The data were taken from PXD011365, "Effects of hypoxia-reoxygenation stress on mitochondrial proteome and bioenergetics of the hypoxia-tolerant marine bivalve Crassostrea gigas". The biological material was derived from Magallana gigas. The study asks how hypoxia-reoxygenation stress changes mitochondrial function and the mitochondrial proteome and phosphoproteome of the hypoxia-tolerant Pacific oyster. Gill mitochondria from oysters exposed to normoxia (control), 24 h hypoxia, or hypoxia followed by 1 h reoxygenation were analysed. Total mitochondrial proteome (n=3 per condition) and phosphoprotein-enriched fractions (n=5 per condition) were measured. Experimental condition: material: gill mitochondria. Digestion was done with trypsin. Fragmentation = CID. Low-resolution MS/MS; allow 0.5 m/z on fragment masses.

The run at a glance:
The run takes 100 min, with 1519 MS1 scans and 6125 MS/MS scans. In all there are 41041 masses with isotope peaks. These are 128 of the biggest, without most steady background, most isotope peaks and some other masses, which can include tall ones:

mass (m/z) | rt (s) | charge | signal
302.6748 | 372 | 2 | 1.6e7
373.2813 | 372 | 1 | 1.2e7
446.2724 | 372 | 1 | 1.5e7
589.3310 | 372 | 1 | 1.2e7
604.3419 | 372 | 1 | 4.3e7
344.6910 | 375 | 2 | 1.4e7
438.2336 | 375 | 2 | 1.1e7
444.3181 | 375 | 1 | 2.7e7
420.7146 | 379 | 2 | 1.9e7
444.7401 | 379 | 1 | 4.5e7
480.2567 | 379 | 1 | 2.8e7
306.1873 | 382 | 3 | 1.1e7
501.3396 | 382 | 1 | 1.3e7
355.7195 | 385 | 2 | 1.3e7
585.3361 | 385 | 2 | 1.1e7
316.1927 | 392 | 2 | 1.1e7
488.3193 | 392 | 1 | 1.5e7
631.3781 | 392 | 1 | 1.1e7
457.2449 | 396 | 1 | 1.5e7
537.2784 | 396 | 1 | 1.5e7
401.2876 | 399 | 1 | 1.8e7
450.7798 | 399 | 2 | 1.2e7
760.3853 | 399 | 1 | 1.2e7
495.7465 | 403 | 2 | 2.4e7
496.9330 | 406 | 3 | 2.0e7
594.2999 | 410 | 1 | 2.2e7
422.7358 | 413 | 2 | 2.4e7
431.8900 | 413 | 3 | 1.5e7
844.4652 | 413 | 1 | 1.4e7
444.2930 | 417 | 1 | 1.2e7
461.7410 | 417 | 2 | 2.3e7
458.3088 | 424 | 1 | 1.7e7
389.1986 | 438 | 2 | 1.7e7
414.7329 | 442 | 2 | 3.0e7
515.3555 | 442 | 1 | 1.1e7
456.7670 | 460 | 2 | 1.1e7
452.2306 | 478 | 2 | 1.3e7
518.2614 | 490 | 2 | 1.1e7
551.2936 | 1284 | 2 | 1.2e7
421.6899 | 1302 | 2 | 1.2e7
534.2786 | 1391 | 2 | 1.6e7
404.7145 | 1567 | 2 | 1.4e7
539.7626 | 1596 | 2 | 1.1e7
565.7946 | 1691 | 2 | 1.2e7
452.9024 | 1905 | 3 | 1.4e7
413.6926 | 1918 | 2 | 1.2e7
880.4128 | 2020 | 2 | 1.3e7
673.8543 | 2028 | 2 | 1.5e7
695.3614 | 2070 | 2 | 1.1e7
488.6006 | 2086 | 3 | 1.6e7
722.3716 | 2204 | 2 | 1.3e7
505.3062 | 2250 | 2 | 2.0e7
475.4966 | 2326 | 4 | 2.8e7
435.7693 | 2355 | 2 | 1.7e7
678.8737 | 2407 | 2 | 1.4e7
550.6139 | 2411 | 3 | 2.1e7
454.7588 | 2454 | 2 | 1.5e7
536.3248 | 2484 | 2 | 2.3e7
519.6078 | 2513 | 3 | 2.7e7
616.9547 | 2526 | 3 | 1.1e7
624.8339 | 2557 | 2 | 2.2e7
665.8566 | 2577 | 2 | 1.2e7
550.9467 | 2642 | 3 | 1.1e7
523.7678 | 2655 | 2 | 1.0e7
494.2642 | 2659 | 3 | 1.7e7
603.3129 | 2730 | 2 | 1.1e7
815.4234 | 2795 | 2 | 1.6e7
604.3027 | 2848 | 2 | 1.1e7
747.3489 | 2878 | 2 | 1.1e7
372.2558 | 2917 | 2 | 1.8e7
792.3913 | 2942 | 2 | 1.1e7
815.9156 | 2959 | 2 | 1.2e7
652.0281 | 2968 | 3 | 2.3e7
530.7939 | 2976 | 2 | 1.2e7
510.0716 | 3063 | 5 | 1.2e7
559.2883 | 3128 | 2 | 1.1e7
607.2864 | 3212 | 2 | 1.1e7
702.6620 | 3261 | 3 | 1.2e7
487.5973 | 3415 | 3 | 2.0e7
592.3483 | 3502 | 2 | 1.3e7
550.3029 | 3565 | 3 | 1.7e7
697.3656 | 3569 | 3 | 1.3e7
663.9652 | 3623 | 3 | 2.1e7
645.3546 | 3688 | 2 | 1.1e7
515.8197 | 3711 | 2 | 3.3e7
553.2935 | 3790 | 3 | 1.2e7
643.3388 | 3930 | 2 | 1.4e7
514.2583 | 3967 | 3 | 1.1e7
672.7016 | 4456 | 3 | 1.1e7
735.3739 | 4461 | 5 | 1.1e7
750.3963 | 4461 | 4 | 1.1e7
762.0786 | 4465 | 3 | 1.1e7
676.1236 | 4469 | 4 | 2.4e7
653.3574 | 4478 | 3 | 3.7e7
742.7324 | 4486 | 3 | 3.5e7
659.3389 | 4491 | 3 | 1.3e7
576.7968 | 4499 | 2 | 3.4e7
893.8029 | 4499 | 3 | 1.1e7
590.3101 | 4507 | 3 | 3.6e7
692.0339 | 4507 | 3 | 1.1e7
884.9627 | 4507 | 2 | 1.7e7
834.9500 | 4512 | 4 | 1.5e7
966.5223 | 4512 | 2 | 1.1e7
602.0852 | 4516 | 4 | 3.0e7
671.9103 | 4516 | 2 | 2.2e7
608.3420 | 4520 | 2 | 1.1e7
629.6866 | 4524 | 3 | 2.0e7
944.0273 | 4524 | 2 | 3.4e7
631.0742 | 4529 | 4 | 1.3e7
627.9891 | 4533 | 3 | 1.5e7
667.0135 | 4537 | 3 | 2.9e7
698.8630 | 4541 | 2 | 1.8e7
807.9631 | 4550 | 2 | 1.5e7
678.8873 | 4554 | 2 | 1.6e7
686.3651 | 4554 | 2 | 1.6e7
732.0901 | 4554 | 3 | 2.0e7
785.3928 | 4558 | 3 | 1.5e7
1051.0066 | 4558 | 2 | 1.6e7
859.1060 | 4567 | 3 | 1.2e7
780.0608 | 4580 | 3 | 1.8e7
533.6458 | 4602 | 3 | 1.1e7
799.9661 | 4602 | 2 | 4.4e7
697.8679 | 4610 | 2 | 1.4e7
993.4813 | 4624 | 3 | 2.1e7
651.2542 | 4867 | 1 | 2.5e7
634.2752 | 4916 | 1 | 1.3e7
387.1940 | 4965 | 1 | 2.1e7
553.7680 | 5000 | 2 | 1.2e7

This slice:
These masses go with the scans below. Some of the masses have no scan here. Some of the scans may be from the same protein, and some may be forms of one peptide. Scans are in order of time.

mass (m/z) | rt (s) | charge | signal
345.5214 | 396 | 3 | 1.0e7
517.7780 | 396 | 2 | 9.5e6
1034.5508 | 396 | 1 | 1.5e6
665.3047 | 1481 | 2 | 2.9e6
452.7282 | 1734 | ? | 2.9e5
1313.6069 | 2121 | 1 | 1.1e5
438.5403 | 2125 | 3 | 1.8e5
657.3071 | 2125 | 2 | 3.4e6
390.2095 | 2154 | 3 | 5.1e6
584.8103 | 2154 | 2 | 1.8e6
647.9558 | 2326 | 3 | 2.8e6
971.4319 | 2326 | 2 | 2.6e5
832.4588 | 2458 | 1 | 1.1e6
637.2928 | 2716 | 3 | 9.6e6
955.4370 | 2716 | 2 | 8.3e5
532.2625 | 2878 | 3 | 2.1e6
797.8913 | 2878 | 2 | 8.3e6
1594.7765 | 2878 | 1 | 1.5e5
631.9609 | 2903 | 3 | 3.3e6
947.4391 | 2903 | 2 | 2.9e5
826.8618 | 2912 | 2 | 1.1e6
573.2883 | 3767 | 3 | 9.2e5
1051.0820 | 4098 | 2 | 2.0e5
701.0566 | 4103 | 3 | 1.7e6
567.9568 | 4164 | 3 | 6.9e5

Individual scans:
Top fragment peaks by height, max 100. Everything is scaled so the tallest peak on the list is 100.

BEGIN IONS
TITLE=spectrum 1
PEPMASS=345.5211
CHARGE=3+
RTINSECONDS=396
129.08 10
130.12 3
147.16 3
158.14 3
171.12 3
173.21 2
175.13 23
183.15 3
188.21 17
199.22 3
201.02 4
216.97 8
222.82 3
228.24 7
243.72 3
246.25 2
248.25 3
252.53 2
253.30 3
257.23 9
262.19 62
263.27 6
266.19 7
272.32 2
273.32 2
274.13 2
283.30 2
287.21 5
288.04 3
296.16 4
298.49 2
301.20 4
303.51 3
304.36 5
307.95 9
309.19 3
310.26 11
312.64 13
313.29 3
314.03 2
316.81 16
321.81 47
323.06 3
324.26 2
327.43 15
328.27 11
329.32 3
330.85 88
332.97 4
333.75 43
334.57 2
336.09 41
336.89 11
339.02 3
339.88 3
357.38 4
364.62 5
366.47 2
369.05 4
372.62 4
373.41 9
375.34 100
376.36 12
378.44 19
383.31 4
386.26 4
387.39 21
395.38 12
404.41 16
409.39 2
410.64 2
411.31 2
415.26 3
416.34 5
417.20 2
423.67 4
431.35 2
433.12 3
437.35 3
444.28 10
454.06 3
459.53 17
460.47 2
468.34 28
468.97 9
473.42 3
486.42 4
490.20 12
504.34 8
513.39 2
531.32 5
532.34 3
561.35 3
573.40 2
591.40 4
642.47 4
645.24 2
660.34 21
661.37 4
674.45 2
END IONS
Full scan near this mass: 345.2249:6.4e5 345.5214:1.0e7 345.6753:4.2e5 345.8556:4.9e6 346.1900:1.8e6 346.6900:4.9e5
Candidate sequences:
1. VKTDSELSR | 0.99
Fragment assignments:
175.13,y1
188.21,y3(2+)
228.24,b2
257.23,b5-H2O(2+)
262.19,y2
312.64,y8(3+)
321.81,b6-H2O(2+)
330.85,b6(2+)
375.34,y3
376.36,y3 isotope
378.44,b7-H2O(2+)
387.39,b7(2+)
395.38,y7-H2O(2+)
404.41,y7(2+)
444.28,b4
468.34,y8(2+)
504.34,y4
531.32,b5
591.40,y5
660.34,b6
661.37,b6 isotope

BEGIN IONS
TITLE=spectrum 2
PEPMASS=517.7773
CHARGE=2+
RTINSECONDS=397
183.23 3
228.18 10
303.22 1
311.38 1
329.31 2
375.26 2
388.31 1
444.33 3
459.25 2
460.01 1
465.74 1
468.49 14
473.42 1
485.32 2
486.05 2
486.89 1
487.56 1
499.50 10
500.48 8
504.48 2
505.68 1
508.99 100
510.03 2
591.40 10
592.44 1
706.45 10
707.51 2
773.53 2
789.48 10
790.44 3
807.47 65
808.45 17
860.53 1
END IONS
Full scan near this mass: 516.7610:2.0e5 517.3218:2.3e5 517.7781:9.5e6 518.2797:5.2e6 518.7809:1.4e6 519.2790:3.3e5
Same neutral mass as scan 1, in a different charge state and at about the same time. Shared peaks include scan 1's b2, b4, y3, y5 and y8(2+).
Candidate sequences:
1. VKTDSELSR | 0.99
Fragment assignments:
228.18,b2
375.26,y3
444.33,b4
468.49,y8(2+)
508.99,p-H2O(2+)
591.40,y5
592.44,y5 isotope
706.45,y6
707.51,y6 isotope
773.53,b7
789.48,y7-H2O
807.47,y7
808.45,y7 isotope
860.53,b8

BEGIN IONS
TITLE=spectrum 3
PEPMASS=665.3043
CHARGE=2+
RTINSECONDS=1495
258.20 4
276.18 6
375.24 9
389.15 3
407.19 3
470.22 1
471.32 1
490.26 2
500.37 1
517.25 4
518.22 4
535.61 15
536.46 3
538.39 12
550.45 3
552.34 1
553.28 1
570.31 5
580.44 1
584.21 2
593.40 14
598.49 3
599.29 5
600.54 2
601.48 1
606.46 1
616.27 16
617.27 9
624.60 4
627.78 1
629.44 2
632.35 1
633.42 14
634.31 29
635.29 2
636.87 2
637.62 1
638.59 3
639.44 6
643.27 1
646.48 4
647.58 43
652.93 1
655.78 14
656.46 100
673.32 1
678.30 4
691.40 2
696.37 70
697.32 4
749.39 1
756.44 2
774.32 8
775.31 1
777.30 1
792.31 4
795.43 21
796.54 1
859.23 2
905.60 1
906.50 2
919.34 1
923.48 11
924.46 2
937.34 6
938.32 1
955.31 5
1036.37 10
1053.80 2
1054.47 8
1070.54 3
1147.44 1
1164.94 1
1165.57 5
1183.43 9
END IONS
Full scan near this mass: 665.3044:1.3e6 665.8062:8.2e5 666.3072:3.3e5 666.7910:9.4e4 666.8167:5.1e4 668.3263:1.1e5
Candidate sequences:
1. GSDM[Oxidation]QVGTYVEK | 0.99
Fragment assignments:
258.20,y2-H2O
276.18,y2
375.24,y3
389.15,b4-H2O
407.19,b4
517.25,b5-H2O
518.22,b5-NH3
535.61,y9(2+)
538.39,y4
593.40,y10(2+)
616.27,b6-H2O
634.31,b6
635.29,b6 isotope
639.44,y5
656.46,p-H2O(2+)
678.30,y6-H2O
696.37,y6
697.32,y6 isotope
774.32,b8-H2O
792.31,b8
795.43,y7
796.54,y7 isotope
923.48,y8
924.46,y8 isotope
937.34,b9-H2O
955.31,b9
1036.37,b10-H2O
1054.47,b10
1070.54,y9
1165.57,b11-H2O
1183.43,b11

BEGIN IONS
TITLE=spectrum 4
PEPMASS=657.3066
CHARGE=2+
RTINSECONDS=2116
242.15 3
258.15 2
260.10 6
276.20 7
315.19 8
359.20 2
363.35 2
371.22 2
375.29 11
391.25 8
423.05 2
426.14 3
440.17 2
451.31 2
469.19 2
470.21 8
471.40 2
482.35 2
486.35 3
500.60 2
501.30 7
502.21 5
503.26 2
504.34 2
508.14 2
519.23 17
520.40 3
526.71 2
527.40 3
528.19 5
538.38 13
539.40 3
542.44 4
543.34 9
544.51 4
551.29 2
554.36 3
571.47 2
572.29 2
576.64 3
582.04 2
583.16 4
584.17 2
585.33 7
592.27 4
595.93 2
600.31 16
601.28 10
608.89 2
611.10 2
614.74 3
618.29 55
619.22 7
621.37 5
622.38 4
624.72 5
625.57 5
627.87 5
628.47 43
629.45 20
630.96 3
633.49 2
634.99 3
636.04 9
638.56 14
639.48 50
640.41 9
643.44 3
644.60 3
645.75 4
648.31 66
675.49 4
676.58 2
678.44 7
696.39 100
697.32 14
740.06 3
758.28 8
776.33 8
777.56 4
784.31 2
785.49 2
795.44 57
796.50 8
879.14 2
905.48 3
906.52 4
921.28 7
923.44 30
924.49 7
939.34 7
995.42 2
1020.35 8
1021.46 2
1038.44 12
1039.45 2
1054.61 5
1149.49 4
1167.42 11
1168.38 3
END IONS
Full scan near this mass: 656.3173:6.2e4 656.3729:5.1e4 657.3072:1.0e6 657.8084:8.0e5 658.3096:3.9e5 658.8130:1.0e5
Relative to scan 3, the neutral mass is about 16.00 Da lighter. The peaks in common include scan 3's y2, y3, y4, y5, y6, y7 and y8. Shifted by that mass: scan 3's b4 to 391.25, b6 to 618.29, b8 to 776.33, b9 to 939.34, b10 to 1038.44.
Candidate sequences:
1. GSDMQVGTYVEK | 0.99
Fragment assignments:
242.15,b3-H2O
260.10,b3
276.20,y2
375.29,y3
391.25,b4
501.30,b5-H2O
519.23,b5
538.38,y4
539.40,y4 isotope
600.31,b6-H2O
618.29,b6
619.22,b6 isotope
621.37,y5-H2O
639.48,y5
640.41,y5 isotope
648.31,p-H2O(2+)
678.44,y6-H2O
696.39,y6
697.32,y6 isotope
758.28,b8-H2O
776.33,b8
795.44,y7
796.50,y7 isotope
905.48,y8-H2O
906.52,y8-NH3
923.44,y8
924.49,y8 isotope
939.34,b9
1020.35,b10-H2O
1038.44,b10
1039.45,b10 isotope
1054.61,y9
1149.49,b11-H2O
1167.42,b11
1168.38,b11 isotope

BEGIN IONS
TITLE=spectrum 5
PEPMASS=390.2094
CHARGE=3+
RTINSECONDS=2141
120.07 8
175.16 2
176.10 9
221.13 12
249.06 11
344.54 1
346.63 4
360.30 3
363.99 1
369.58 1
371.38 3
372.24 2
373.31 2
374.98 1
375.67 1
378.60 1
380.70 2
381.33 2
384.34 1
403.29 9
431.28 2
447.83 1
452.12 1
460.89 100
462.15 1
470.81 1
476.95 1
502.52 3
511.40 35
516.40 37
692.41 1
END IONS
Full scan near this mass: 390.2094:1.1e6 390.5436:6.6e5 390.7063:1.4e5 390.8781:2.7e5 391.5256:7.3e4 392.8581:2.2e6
Candidate sequences:
1. FTDINFAGKR | 0.99
Fragment assignments:
221.13,a2
249.06,b2
346.63,y6(2+)
360.30,y3
403.29,y7(2+)
460.89,y8(2+)
502.52,y9-H2O(2+)
511.40,y9(2+)

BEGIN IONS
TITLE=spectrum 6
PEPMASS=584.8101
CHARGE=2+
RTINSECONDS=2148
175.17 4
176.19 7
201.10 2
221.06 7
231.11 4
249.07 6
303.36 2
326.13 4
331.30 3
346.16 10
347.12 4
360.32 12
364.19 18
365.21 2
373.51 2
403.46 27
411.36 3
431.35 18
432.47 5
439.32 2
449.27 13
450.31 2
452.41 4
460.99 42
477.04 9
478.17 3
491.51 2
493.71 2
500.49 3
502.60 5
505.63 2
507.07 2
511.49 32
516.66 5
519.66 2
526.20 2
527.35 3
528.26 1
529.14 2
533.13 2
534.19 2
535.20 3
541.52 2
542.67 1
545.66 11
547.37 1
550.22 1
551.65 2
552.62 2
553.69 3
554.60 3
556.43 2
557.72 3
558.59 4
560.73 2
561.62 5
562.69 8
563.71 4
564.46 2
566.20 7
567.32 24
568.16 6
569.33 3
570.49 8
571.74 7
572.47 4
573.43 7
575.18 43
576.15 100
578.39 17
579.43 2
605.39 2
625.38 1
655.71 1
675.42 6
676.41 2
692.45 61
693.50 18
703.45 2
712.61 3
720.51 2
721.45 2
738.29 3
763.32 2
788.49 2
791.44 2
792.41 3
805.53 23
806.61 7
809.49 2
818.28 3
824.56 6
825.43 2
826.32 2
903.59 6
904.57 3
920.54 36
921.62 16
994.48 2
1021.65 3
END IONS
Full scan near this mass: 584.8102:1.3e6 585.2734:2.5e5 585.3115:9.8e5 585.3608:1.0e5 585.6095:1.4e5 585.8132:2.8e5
The same neutral mass as scan 5, in a different charge state and at about the same time. The peaks in common include scan 5's y3, y7(2+), y8(2+) and y9(2+).
Candidate sequences:
1. FTDINFAGKR | 0.99
Fragment assignments:
175.17,y1
231.11,b2-H2O
303.36,y2
346.16,b3-H2O
360.32,y3
364.19,b3
365.21,b3 isotope
403.46,y7(2+)
431.35,y4
432.47,y4 isotope
449.27,a4
460.99,y8(2+)
511.49,y9(2+)
576.15,p-H2O(2+)
578.39,y5
579.43,y5 isotope
675.42,y6-NH3
676.41,y6-NH3 isotope
692.45,y6
693.50,y6 isotope
788.49,y7-NH3
791.44,b7-H2O
792.41,b7-NH3
805.53,y7
806.61,y7 isotope
903.59,y8-NH3
904.57,y8-NH3 isotope
920.54,y8
921.62,y8 isotope
994.48,b9
1021.65,y9

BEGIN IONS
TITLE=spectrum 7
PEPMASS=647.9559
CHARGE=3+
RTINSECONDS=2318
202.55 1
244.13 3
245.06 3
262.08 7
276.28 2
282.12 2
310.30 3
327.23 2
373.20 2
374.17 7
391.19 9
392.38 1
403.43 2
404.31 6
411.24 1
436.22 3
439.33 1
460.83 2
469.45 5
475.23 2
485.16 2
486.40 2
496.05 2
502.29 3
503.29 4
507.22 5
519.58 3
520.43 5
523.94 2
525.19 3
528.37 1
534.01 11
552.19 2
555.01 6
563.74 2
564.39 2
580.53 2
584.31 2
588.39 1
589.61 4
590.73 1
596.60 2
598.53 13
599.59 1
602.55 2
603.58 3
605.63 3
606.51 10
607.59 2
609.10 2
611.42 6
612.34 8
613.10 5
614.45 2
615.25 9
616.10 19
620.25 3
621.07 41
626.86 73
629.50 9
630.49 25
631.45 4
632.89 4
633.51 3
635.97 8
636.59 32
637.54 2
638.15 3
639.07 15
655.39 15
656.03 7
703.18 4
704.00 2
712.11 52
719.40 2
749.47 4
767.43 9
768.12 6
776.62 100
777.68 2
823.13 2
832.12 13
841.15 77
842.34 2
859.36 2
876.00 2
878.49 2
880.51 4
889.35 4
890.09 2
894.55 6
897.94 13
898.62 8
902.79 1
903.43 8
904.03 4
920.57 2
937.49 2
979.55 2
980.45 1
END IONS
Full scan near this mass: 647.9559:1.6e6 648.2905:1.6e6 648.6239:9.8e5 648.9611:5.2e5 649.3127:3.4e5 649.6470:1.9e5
Candidate sequences:
1. M[Oxidation]NEEINEEW[Dioxidation]ISDKTR | 0.90
Fragment assignments:
244.13,b2-H2O
245.06,b2-NH3
262.08,b2
391.19,b3
392.38,b3 isotope
404.31,y3
534.01,y8(2+)
598.53,y9(2+)
606.51,y5
607.59,y5 isotope
615.25,b5-H2O
655.39,y10(2+)
712.11,y11(2+)
767.43,y12-H2O(2+)
776.62,y12(2+)
832.12,y13-H2O(2+)
841.15,y13(2+)
897.94,y14(2+)

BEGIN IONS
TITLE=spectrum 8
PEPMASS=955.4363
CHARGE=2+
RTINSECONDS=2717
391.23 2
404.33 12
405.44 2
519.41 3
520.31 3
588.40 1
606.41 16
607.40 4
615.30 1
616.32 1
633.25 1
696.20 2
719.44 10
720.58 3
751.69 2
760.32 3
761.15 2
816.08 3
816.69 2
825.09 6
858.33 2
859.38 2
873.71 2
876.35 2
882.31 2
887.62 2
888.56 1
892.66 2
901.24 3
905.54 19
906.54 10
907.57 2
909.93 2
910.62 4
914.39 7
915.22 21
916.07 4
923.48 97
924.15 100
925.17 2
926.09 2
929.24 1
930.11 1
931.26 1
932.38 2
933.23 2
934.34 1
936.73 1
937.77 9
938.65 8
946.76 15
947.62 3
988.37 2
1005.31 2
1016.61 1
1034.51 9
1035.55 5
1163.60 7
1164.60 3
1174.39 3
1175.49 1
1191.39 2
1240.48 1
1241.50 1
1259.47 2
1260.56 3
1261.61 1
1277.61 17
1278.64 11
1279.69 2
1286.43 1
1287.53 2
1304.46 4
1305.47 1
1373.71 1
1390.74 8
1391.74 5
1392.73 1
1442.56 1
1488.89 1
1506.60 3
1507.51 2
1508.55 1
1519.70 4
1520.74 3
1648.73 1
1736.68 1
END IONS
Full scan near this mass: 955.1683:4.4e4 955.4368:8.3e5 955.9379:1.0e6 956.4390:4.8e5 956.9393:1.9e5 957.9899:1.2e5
Compared with scan 7, the neutral mass is about 31.99 Da lighter. Recurring here: that scan's b3, y3 and y5. Moved by the same mass, divided by the ion's charge: scan 7's y12(2+) to 760.32, y13(2+) to 825.09.
Candidate sequences:
1. M[Oxidation]NEEINEEWISDKTR | 0.99
Fragment assignments:
391.23,b3
404.33,y3
405.44,y3 isotope
519.41,y4
606.41,y5
607.40,y5 isotope
719.44,y6
720.58,y6 isotope
760.32,y12(2+)
825.09,y13(2+)
876.35,b7
905.54,y7
906.54,y7 isotope
946.76,p-H2O(2+)
1034.51,y8
1035.55,y8 isotope
1163.60,y9
1164.60,y9 isotope
1174.39,b9-NH3
1175.49,b9-NH3 isotope
1260.56,y10-NH3
1261.61,y10-NH3 isotope
1277.61,y10
1278.64,y10 isotope
1287.53,b10-NH3
1304.46,b10
1305.47,b10 isotope
1390.74,y11
1506.60,b12
1507.51,b12 isotope
1519.70,y12
1520.74,y12 isotope

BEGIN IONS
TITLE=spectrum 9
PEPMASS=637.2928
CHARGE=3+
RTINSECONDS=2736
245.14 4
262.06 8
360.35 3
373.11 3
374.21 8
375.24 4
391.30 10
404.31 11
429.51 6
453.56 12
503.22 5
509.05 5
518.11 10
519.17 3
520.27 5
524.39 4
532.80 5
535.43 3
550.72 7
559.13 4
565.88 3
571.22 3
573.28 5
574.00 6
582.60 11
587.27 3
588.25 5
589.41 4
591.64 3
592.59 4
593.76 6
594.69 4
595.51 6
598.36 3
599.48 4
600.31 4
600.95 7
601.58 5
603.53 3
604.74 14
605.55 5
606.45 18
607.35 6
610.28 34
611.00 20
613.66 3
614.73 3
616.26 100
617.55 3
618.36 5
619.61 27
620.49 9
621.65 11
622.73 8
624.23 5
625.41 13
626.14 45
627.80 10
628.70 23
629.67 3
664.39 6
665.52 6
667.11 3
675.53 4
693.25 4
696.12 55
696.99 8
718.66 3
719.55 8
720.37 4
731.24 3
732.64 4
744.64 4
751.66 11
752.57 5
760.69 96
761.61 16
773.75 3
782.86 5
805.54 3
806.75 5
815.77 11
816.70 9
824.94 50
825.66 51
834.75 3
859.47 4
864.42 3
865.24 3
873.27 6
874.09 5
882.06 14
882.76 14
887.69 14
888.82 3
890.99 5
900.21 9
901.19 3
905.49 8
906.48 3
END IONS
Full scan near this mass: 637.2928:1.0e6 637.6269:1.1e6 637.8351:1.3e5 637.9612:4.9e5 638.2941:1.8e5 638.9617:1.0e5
Same neutral mass as scan 8, at another charge and at about the same time. Recurring here: that scan's b3, y3, y5, y7, y12(2+) and y13(2+).
Candidate sequences:
1. M[Oxidation]NEEINEEWISDKTR | 0.99
Fragment assignments:
262.06,b2
391.30,b3
404.31,y3
453.56,y7(2+)
518.11,y8(2+)
520.27,b4
582.60,y9(2+) or y14-H2O(3+)
606.45,y5
607.35,y5 isotope
616.26,b5-NH3
696.12,y11(2+)
760.69,y12(2+)
824.94,y13(2+)
882.06,y14(2+)
905.49,y7
906.48,y7 isotope

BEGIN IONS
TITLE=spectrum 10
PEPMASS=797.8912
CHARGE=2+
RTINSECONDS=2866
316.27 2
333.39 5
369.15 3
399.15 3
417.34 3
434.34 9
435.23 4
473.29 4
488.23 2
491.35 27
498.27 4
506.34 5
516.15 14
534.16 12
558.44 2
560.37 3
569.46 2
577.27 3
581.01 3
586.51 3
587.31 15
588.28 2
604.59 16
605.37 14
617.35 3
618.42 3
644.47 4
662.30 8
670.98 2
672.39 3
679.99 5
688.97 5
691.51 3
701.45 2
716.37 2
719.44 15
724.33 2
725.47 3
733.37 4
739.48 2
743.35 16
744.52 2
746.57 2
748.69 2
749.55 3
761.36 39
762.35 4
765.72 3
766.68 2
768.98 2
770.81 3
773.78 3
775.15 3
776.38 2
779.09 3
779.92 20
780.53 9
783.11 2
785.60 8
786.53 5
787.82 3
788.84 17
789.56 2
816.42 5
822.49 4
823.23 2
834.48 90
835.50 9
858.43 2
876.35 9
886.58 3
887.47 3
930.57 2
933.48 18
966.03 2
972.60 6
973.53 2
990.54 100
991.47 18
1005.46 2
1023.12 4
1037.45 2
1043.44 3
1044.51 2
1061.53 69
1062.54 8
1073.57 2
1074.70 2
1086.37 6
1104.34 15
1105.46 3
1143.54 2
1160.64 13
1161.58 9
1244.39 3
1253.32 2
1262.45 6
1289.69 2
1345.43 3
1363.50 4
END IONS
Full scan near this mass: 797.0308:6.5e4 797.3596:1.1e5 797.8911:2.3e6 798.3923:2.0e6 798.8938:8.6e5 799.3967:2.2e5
Candidate sequences:
1. FASEVAGVDDLGTTGR | 0.99
Fragment assignments:
434.34,y4
435.23,b4
473.29,y5-H2O
491.35,y5
506.34,a5
516.15,b5-H2O
534.16,b5
577.27,a6
587.31,b6-H2O or y6-NH3
605.37,b6
662.30,b7
719.44,y7
743.35,b8-H2O
744.52,b8-H2O isotope
761.36,b8
762.35,b8 isotope
788.84,p-H2O(2+)
816.42,y8-H2O
834.48,y8
835.50,y8 isotope
858.43,b9-H2O
876.35,b9
933.48,y9
972.60,y10-H2O
990.54,y10
991.47,b10
1061.53,y11
1062.54,y11 isotope
1160.64,y12
1161.58,b12
1289.69,y13

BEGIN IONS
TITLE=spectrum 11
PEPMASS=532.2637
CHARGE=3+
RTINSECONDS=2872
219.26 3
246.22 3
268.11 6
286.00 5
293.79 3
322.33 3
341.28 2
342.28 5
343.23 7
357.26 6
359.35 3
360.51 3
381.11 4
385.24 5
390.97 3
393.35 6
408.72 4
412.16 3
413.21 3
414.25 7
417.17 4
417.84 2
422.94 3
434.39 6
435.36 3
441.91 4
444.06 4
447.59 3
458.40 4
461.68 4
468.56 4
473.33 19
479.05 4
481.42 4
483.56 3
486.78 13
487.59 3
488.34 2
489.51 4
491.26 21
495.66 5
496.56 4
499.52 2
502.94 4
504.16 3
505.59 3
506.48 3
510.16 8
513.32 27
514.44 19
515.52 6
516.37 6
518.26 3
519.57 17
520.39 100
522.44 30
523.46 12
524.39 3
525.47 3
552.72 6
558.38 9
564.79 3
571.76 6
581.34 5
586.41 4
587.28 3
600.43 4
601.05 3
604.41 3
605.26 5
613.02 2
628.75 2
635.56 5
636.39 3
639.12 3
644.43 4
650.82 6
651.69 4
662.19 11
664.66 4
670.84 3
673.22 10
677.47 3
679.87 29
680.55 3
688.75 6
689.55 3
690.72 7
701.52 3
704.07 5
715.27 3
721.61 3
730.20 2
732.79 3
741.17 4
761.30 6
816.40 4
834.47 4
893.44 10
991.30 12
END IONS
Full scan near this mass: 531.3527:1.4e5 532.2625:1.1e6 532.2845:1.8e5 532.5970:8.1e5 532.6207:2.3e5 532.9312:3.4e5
Same neutral mass as scan 10, at another charge and at about the same time. Recurring here: that scan's b6, b7, b8, b10 and y5.
Candidate sequences:
1. FASEVAGVDDLGTTGR | 0.99
Fragment assignments:
486.78,y10-H2O(2+)
491.26,y5
522.44,y11-H2O(2+)
605.26,b6
662.19,b7
673.22,b14-H2O(2+)
679.87,y14-H2O(2+)
761.30,b8
991.30,b10

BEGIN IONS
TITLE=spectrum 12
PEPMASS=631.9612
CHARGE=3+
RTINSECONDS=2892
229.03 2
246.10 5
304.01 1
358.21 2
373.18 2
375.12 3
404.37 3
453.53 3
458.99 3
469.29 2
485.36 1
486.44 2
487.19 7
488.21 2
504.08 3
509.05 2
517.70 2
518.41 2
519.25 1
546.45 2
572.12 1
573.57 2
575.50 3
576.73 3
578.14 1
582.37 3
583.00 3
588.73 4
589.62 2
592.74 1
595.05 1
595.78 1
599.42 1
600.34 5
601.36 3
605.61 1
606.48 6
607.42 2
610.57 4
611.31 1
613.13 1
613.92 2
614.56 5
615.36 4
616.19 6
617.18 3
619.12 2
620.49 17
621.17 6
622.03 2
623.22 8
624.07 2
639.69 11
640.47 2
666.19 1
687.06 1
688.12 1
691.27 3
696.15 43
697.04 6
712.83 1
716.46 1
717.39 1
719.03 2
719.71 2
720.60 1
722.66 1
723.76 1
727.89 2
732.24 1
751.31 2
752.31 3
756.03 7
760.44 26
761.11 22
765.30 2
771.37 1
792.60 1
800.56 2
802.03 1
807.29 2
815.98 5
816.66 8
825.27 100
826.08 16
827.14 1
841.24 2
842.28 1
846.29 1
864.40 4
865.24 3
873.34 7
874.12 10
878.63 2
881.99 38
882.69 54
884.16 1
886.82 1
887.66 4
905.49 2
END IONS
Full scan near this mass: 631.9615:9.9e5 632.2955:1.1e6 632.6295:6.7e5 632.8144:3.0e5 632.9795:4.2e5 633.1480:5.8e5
Against scan 9, this peptide measures about 15.99 Da lighter. The peaks in common include that scan's y3, y7, y11(2+), y12(2+), y13(2+) and y14(2+). Moved by the same mass: scan 9's b2 to 246.10, b3 to 375.12, b4 to 504.08.
Candidate sequences:
1. MNEEINEEWISDKTR | 0.99
Fragment assignments:
246.10,b2
375.12,b3
404.37,y3
504.08,b4
639.69,y10(2+)
696.15,y11(2+)
760.44,y12(2+)
825.27,y13(2+)
881.99,y14(2+)
905.49,y7

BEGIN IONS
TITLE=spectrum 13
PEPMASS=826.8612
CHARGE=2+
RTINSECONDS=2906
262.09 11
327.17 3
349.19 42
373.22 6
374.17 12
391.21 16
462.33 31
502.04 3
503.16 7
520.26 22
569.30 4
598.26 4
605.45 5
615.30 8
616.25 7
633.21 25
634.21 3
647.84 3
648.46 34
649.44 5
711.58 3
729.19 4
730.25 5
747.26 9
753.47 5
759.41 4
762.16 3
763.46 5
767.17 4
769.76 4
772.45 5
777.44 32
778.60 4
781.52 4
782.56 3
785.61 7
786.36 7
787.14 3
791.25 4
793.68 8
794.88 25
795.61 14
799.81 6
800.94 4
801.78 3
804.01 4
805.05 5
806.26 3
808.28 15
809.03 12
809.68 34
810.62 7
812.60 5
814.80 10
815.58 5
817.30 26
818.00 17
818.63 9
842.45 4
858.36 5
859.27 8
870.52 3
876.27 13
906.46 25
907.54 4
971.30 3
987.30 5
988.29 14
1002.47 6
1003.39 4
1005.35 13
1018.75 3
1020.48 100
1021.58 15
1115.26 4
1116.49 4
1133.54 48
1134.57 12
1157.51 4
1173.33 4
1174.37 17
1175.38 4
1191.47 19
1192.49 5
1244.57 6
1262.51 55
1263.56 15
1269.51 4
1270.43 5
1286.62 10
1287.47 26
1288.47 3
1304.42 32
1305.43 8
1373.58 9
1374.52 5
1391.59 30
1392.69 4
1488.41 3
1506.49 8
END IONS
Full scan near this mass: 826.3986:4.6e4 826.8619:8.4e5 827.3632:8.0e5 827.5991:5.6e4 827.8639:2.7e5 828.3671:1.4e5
Relative to scan 9, this peptide measures about 257.15 Da lighter. The peaks in common include scan 9's b3 and b4. Shifted by that mass: scan 9's y5 to 349.19 (y3 here), y7 to 648.46 (y5 here).
Candidate sequences:
1. M[Oxidation]NEEINEEWISDK | 0.99
Fragment assignments:
262.09,b2 or y2
349.19,y3
373.22,b3-H2O
374.17,b3-NH3
391.21,b3
462.33,y4
503.16,b4-NH3
520.26,b4
615.30,b5-H2O
633.21,b5
634.21,b5 isotope
648.46,y5
649.44,y5 isotope
729.19,b6-H2O
730.25,b6-NH3
747.26,b6
759.41,y6-H2O
777.44,y6
778.60,y6 isotope
818.00,p-H2O(2+)
858.36,b7-H2O
859.27,b7-NH3
876.27,b7
906.46,y7
907.54,y7 isotope
987.30,b8-H2O
988.29,b8-NH3
1002.47,y8-H2O
1005.35,b8
1020.48,y8
1021.58,y8 isotope
1116.49,y9-NH3
1133.54,y9
1134.57,y9 isotope
1173.33,b9-H2O
1174.37,b9-NH3
1175.38,b9-NH3 isotope
1191.47,b9
1192.49,b9 isotope
1244.57,y10-H2O
1262.51,y10
1263.56,y10 isotope
1286.62,b10-H2O
1287.47,b10-NH3
1288.47,b10-NH3 isotope
1304.42,b10
1305.43,b10 isotope
1373.58,b11-H2O or y11-H2O
1391.59,y11 or b11
1506.49,b12

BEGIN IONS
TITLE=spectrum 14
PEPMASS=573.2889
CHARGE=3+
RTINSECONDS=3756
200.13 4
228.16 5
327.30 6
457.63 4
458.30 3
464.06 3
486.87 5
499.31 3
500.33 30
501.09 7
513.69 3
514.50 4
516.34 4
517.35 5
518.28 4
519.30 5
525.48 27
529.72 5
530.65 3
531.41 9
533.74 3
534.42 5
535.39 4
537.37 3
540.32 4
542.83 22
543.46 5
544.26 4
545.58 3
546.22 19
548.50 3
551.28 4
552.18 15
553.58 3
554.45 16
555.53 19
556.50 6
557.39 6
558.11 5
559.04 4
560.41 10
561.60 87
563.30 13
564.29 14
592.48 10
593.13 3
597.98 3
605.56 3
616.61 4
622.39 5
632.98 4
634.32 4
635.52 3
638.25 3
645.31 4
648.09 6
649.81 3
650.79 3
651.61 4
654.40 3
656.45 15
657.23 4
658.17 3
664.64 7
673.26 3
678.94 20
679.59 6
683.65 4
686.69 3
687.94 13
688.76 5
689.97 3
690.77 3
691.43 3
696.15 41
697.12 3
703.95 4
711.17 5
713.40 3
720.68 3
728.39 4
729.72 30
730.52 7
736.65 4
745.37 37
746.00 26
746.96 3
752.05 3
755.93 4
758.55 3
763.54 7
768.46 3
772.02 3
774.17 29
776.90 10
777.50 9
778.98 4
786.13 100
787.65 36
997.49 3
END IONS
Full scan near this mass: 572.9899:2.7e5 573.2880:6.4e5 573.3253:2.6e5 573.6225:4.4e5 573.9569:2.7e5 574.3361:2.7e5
Against scan 3, this peptide measures about 388.25 Da heavier. Recurring here: that scan's b6. Shifted by that mass, divided by the ion's charge: that scan's y3 to 763.54 (y6 here), y9(2+) to 729.72 (y12(2+) here), y10(2+) to 787.65 (y13(2+) here).
Candidate sequences:
1. GSDM[Oxidation]QVGTYVEKLFK | 0.99
Fragment assignments:
525.48,y13(3+)
542.83,y9(2+)
554.45,y14(3+)
592.48,y10(2+) or b11(2+)
634.32,b6
656.45,b12(2+) or y11(2+)
729.72,y12(2+)
763.54,y6
777.50,b14-H2O(2+)
786.13,b14(2+)
787.65,y13(2+)

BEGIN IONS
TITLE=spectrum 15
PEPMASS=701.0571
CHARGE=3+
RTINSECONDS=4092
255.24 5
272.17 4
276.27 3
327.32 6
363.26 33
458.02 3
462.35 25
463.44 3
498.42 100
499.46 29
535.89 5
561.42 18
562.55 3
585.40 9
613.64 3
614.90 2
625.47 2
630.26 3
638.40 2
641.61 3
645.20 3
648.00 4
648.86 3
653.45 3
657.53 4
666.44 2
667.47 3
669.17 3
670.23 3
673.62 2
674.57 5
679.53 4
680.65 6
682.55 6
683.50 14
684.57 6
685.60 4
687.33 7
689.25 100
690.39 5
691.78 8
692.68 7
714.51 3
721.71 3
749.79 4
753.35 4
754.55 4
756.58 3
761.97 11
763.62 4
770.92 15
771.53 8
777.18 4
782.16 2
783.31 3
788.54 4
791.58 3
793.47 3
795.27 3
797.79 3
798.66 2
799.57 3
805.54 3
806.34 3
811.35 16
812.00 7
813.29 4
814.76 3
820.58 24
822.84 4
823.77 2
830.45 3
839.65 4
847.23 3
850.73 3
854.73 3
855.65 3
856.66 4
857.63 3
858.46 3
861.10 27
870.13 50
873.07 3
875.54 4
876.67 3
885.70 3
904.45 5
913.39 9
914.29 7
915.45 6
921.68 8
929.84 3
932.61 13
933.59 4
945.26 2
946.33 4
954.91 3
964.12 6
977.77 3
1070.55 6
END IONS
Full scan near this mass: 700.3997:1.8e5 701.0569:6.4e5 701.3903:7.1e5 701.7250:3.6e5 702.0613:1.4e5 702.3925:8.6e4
Candidate sequences:
1. KIESVDVLDAVGSNIVVSTR | 0.99
Fragment assignments:
276.27,y2
363.26,y3
462.35,y4
463.44,y4 isotope
561.42,y5
562.55,y5 isotope
585.40,b11(2+)
674.57,y6
761.97,b15-H2O(2+)
770.92,b15(2+)
788.54,y7
820.58,b16(2+)
861.10,b17-H2O(2+)
870.13,b17(2+)
875.54,y8
913.39,b18(2+)
932.61,y9
933.59,y9 isotope
1070.55,b10

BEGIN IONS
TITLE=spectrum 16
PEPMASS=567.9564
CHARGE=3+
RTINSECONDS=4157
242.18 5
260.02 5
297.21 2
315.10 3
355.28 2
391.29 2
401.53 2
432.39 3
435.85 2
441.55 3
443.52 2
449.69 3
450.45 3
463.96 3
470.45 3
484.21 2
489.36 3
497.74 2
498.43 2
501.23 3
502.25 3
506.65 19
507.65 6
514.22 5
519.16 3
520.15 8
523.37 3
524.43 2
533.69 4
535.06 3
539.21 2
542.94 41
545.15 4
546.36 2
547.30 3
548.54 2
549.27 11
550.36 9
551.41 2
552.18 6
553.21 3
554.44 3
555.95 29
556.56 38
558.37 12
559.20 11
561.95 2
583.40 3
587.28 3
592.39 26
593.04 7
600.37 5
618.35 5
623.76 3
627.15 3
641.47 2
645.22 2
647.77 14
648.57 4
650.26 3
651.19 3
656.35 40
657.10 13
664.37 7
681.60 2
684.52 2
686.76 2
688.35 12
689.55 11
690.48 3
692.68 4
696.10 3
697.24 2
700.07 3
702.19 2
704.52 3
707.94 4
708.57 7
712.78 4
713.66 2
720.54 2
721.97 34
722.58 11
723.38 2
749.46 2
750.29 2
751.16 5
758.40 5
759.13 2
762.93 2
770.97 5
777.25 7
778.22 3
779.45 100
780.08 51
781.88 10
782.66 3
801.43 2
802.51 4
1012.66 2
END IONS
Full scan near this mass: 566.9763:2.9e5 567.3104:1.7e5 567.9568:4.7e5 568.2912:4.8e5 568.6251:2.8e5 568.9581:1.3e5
Compared with scan 14, the neutral mass is about 16.00 Da lighter. Recurring here: scan 14's y9(2+). Moved by the same mass, divided by the ion's charge: that scan's b6 to 618.35, y12(2+) to 721.97, y13(2+) to 779.45, y14(3+) to 549.27.
Candidate sequences:
1. GSDMQVGTYVEKLFK | 0.99
Fragment assignments:
260.02,b3
519.16,b5
520.15,y13(3+) or b10(2+)
542.94,y9(2+)
549.27,y14(3+)
592.39,y10(2+)
618.35,b6
656.35,y11(2+)
664.37,y5
721.97,y12(2+)
779.45,y13(2+)

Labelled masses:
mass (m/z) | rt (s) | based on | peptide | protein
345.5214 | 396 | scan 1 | VKTDSELSR | NADH-ubiquinone oxidoreductase 75 kDa subunit, mitochondrial (A0A8W8M7J7)
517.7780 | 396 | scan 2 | VKTDSELSR | NADH-ubiquinone oxidoreductase 75 kDa subunit, mitochondrial (A0A8W8M7J7)
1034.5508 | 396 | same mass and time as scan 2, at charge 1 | VKTDSELSR | NADH-ubiquinone oxidoreductase 75 kDa subunit, mitochondrial (A0A8W8M7J7)
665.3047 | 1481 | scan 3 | GSDM[Oxidation]QVGTYVEK | NADH-ubiquinone oxidoreductase 75 kDa subunit, mitochondrial (A0A8W8M7J7)
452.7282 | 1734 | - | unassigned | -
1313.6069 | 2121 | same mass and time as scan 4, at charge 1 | GSDMQVGTYVEK | NADH-ubiquinone oxidoreductase 75 kDa subunit, mitochondrial (A0A8W8M7J7)
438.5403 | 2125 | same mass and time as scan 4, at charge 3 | GSDMQVGTYVEK | NADH-ubiquinone oxidoreductase 75 kDa subunit, mitochondrial (A0A8W8M7J7)
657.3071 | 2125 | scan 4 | GSDMQVGTYVEK | NADH-ubiquinone oxidoreductase 75 kDa subunit, mitochondrial (A0A8W8M7J7)
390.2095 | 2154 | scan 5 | FTDINFAGKR | NADH-ubiquinone oxidoreductase 75 kDa subunit, mitochondrial (A0A8W8M7J7)
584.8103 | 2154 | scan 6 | FTDINFAGKR | NADH-ubiquinone oxidoreductase 75 kDa subunit, mitochondrial (A0A8W8M7J7)
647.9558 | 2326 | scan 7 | M[Oxidation]NEEINEEW[Dioxidation]ISDKTR | NADH-ubiquinone oxidoreductase 75 kDa subunit, mitochondrial (A0A8W8M7J7)
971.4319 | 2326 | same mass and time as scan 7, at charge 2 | M[Oxidation]NEEINEEW[Dioxidation]ISDKTR | NADH-ubiquinone oxidoreductase 75 kDa subunit, mitochondrial (A0A8W8M7J7)
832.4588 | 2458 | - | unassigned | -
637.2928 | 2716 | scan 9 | M[Oxidation]NEEINEEWISDKTR | NADH-ubiquinone oxidoreductase 75 kDa subunit, mitochondrial (A0A8W8M7J7)
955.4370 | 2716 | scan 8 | M[Oxidation]NEEINEEWISDKTR | NADH-ubiquinone oxidoreductase 75 kDa subunit, mitochondrial (A0A8W8M7J7)
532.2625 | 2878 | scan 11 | FASEVAGVDDLGTTGR | NADH-ubiquinone oxidoreductase 75 kDa subunit, mitochondrial (A0A8W8M7J7)
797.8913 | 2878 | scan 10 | FASEVAGVDDLGTTGR | NADH-ubiquinone oxidoreductase 75 kDa subunit, mitochondrial (A0A8W8M7J7)
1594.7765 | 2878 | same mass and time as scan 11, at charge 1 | FASEVAGVDDLGTTGR | NADH-ubiquinone oxidoreductase 75 kDa subunit, mitochondrial (A0A8W8M7J7)
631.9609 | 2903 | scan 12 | MNEEINEEWISDKTR | NADH-ubiquinone oxidoreductase 75 kDa subunit, mitochondrial (A0A8W8M7J7)
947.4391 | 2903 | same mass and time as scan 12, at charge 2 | MNEEINEEWISDKTR | NADH-ubiquinone oxidoreductase 75 kDa subunit, mitochondrial (A0A8W8M7J7)
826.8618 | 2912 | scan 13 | M[Oxidation]NEEINEEWISDK | NADH-ubiquinone oxidoreductase 75 kDa subunit, mitochondrial (A0A8W8M7J7)
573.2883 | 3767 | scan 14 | GSDM[Oxidation]QVGTYVEKLFK | NADH-ubiquinone oxidoreductase 75 kDa subunit, mitochondrial (A0A8W8M7J7)
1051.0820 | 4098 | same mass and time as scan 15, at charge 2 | KIESVDVLDAVGSNIVVSTR | NADH-ubiquinone oxidoreductase 75 kDa subunit, mitochondrial (A0A8W8M7J7)
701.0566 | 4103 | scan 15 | KIESVDVLDAVGSNIVVSTR | NADH-ubiquinone oxidoreductase 75 kDa subunit, mitochondrial (A0A8W8M7J7)
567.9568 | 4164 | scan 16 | GSDMQVGTYVEKLFK | NADH-ubiquinone oxidoreductase 75 kDa subunit, mitochondrial (A0A8W8M7J7)

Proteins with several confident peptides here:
- Scans 1, 2, 3, 4, 5, 6, 7, 8, 9, 10, 11, 12, 13, 14, 15 and 16: 8 peptides of NADH-ubiquinone oxidoreductase 75 kDa subunit, mitochondrial (A0A8W8M7J7, Magallana gigas). These scans cover residues 104-112, 155-164, 191-221, 253-272 and 283-297 of its 729 residues.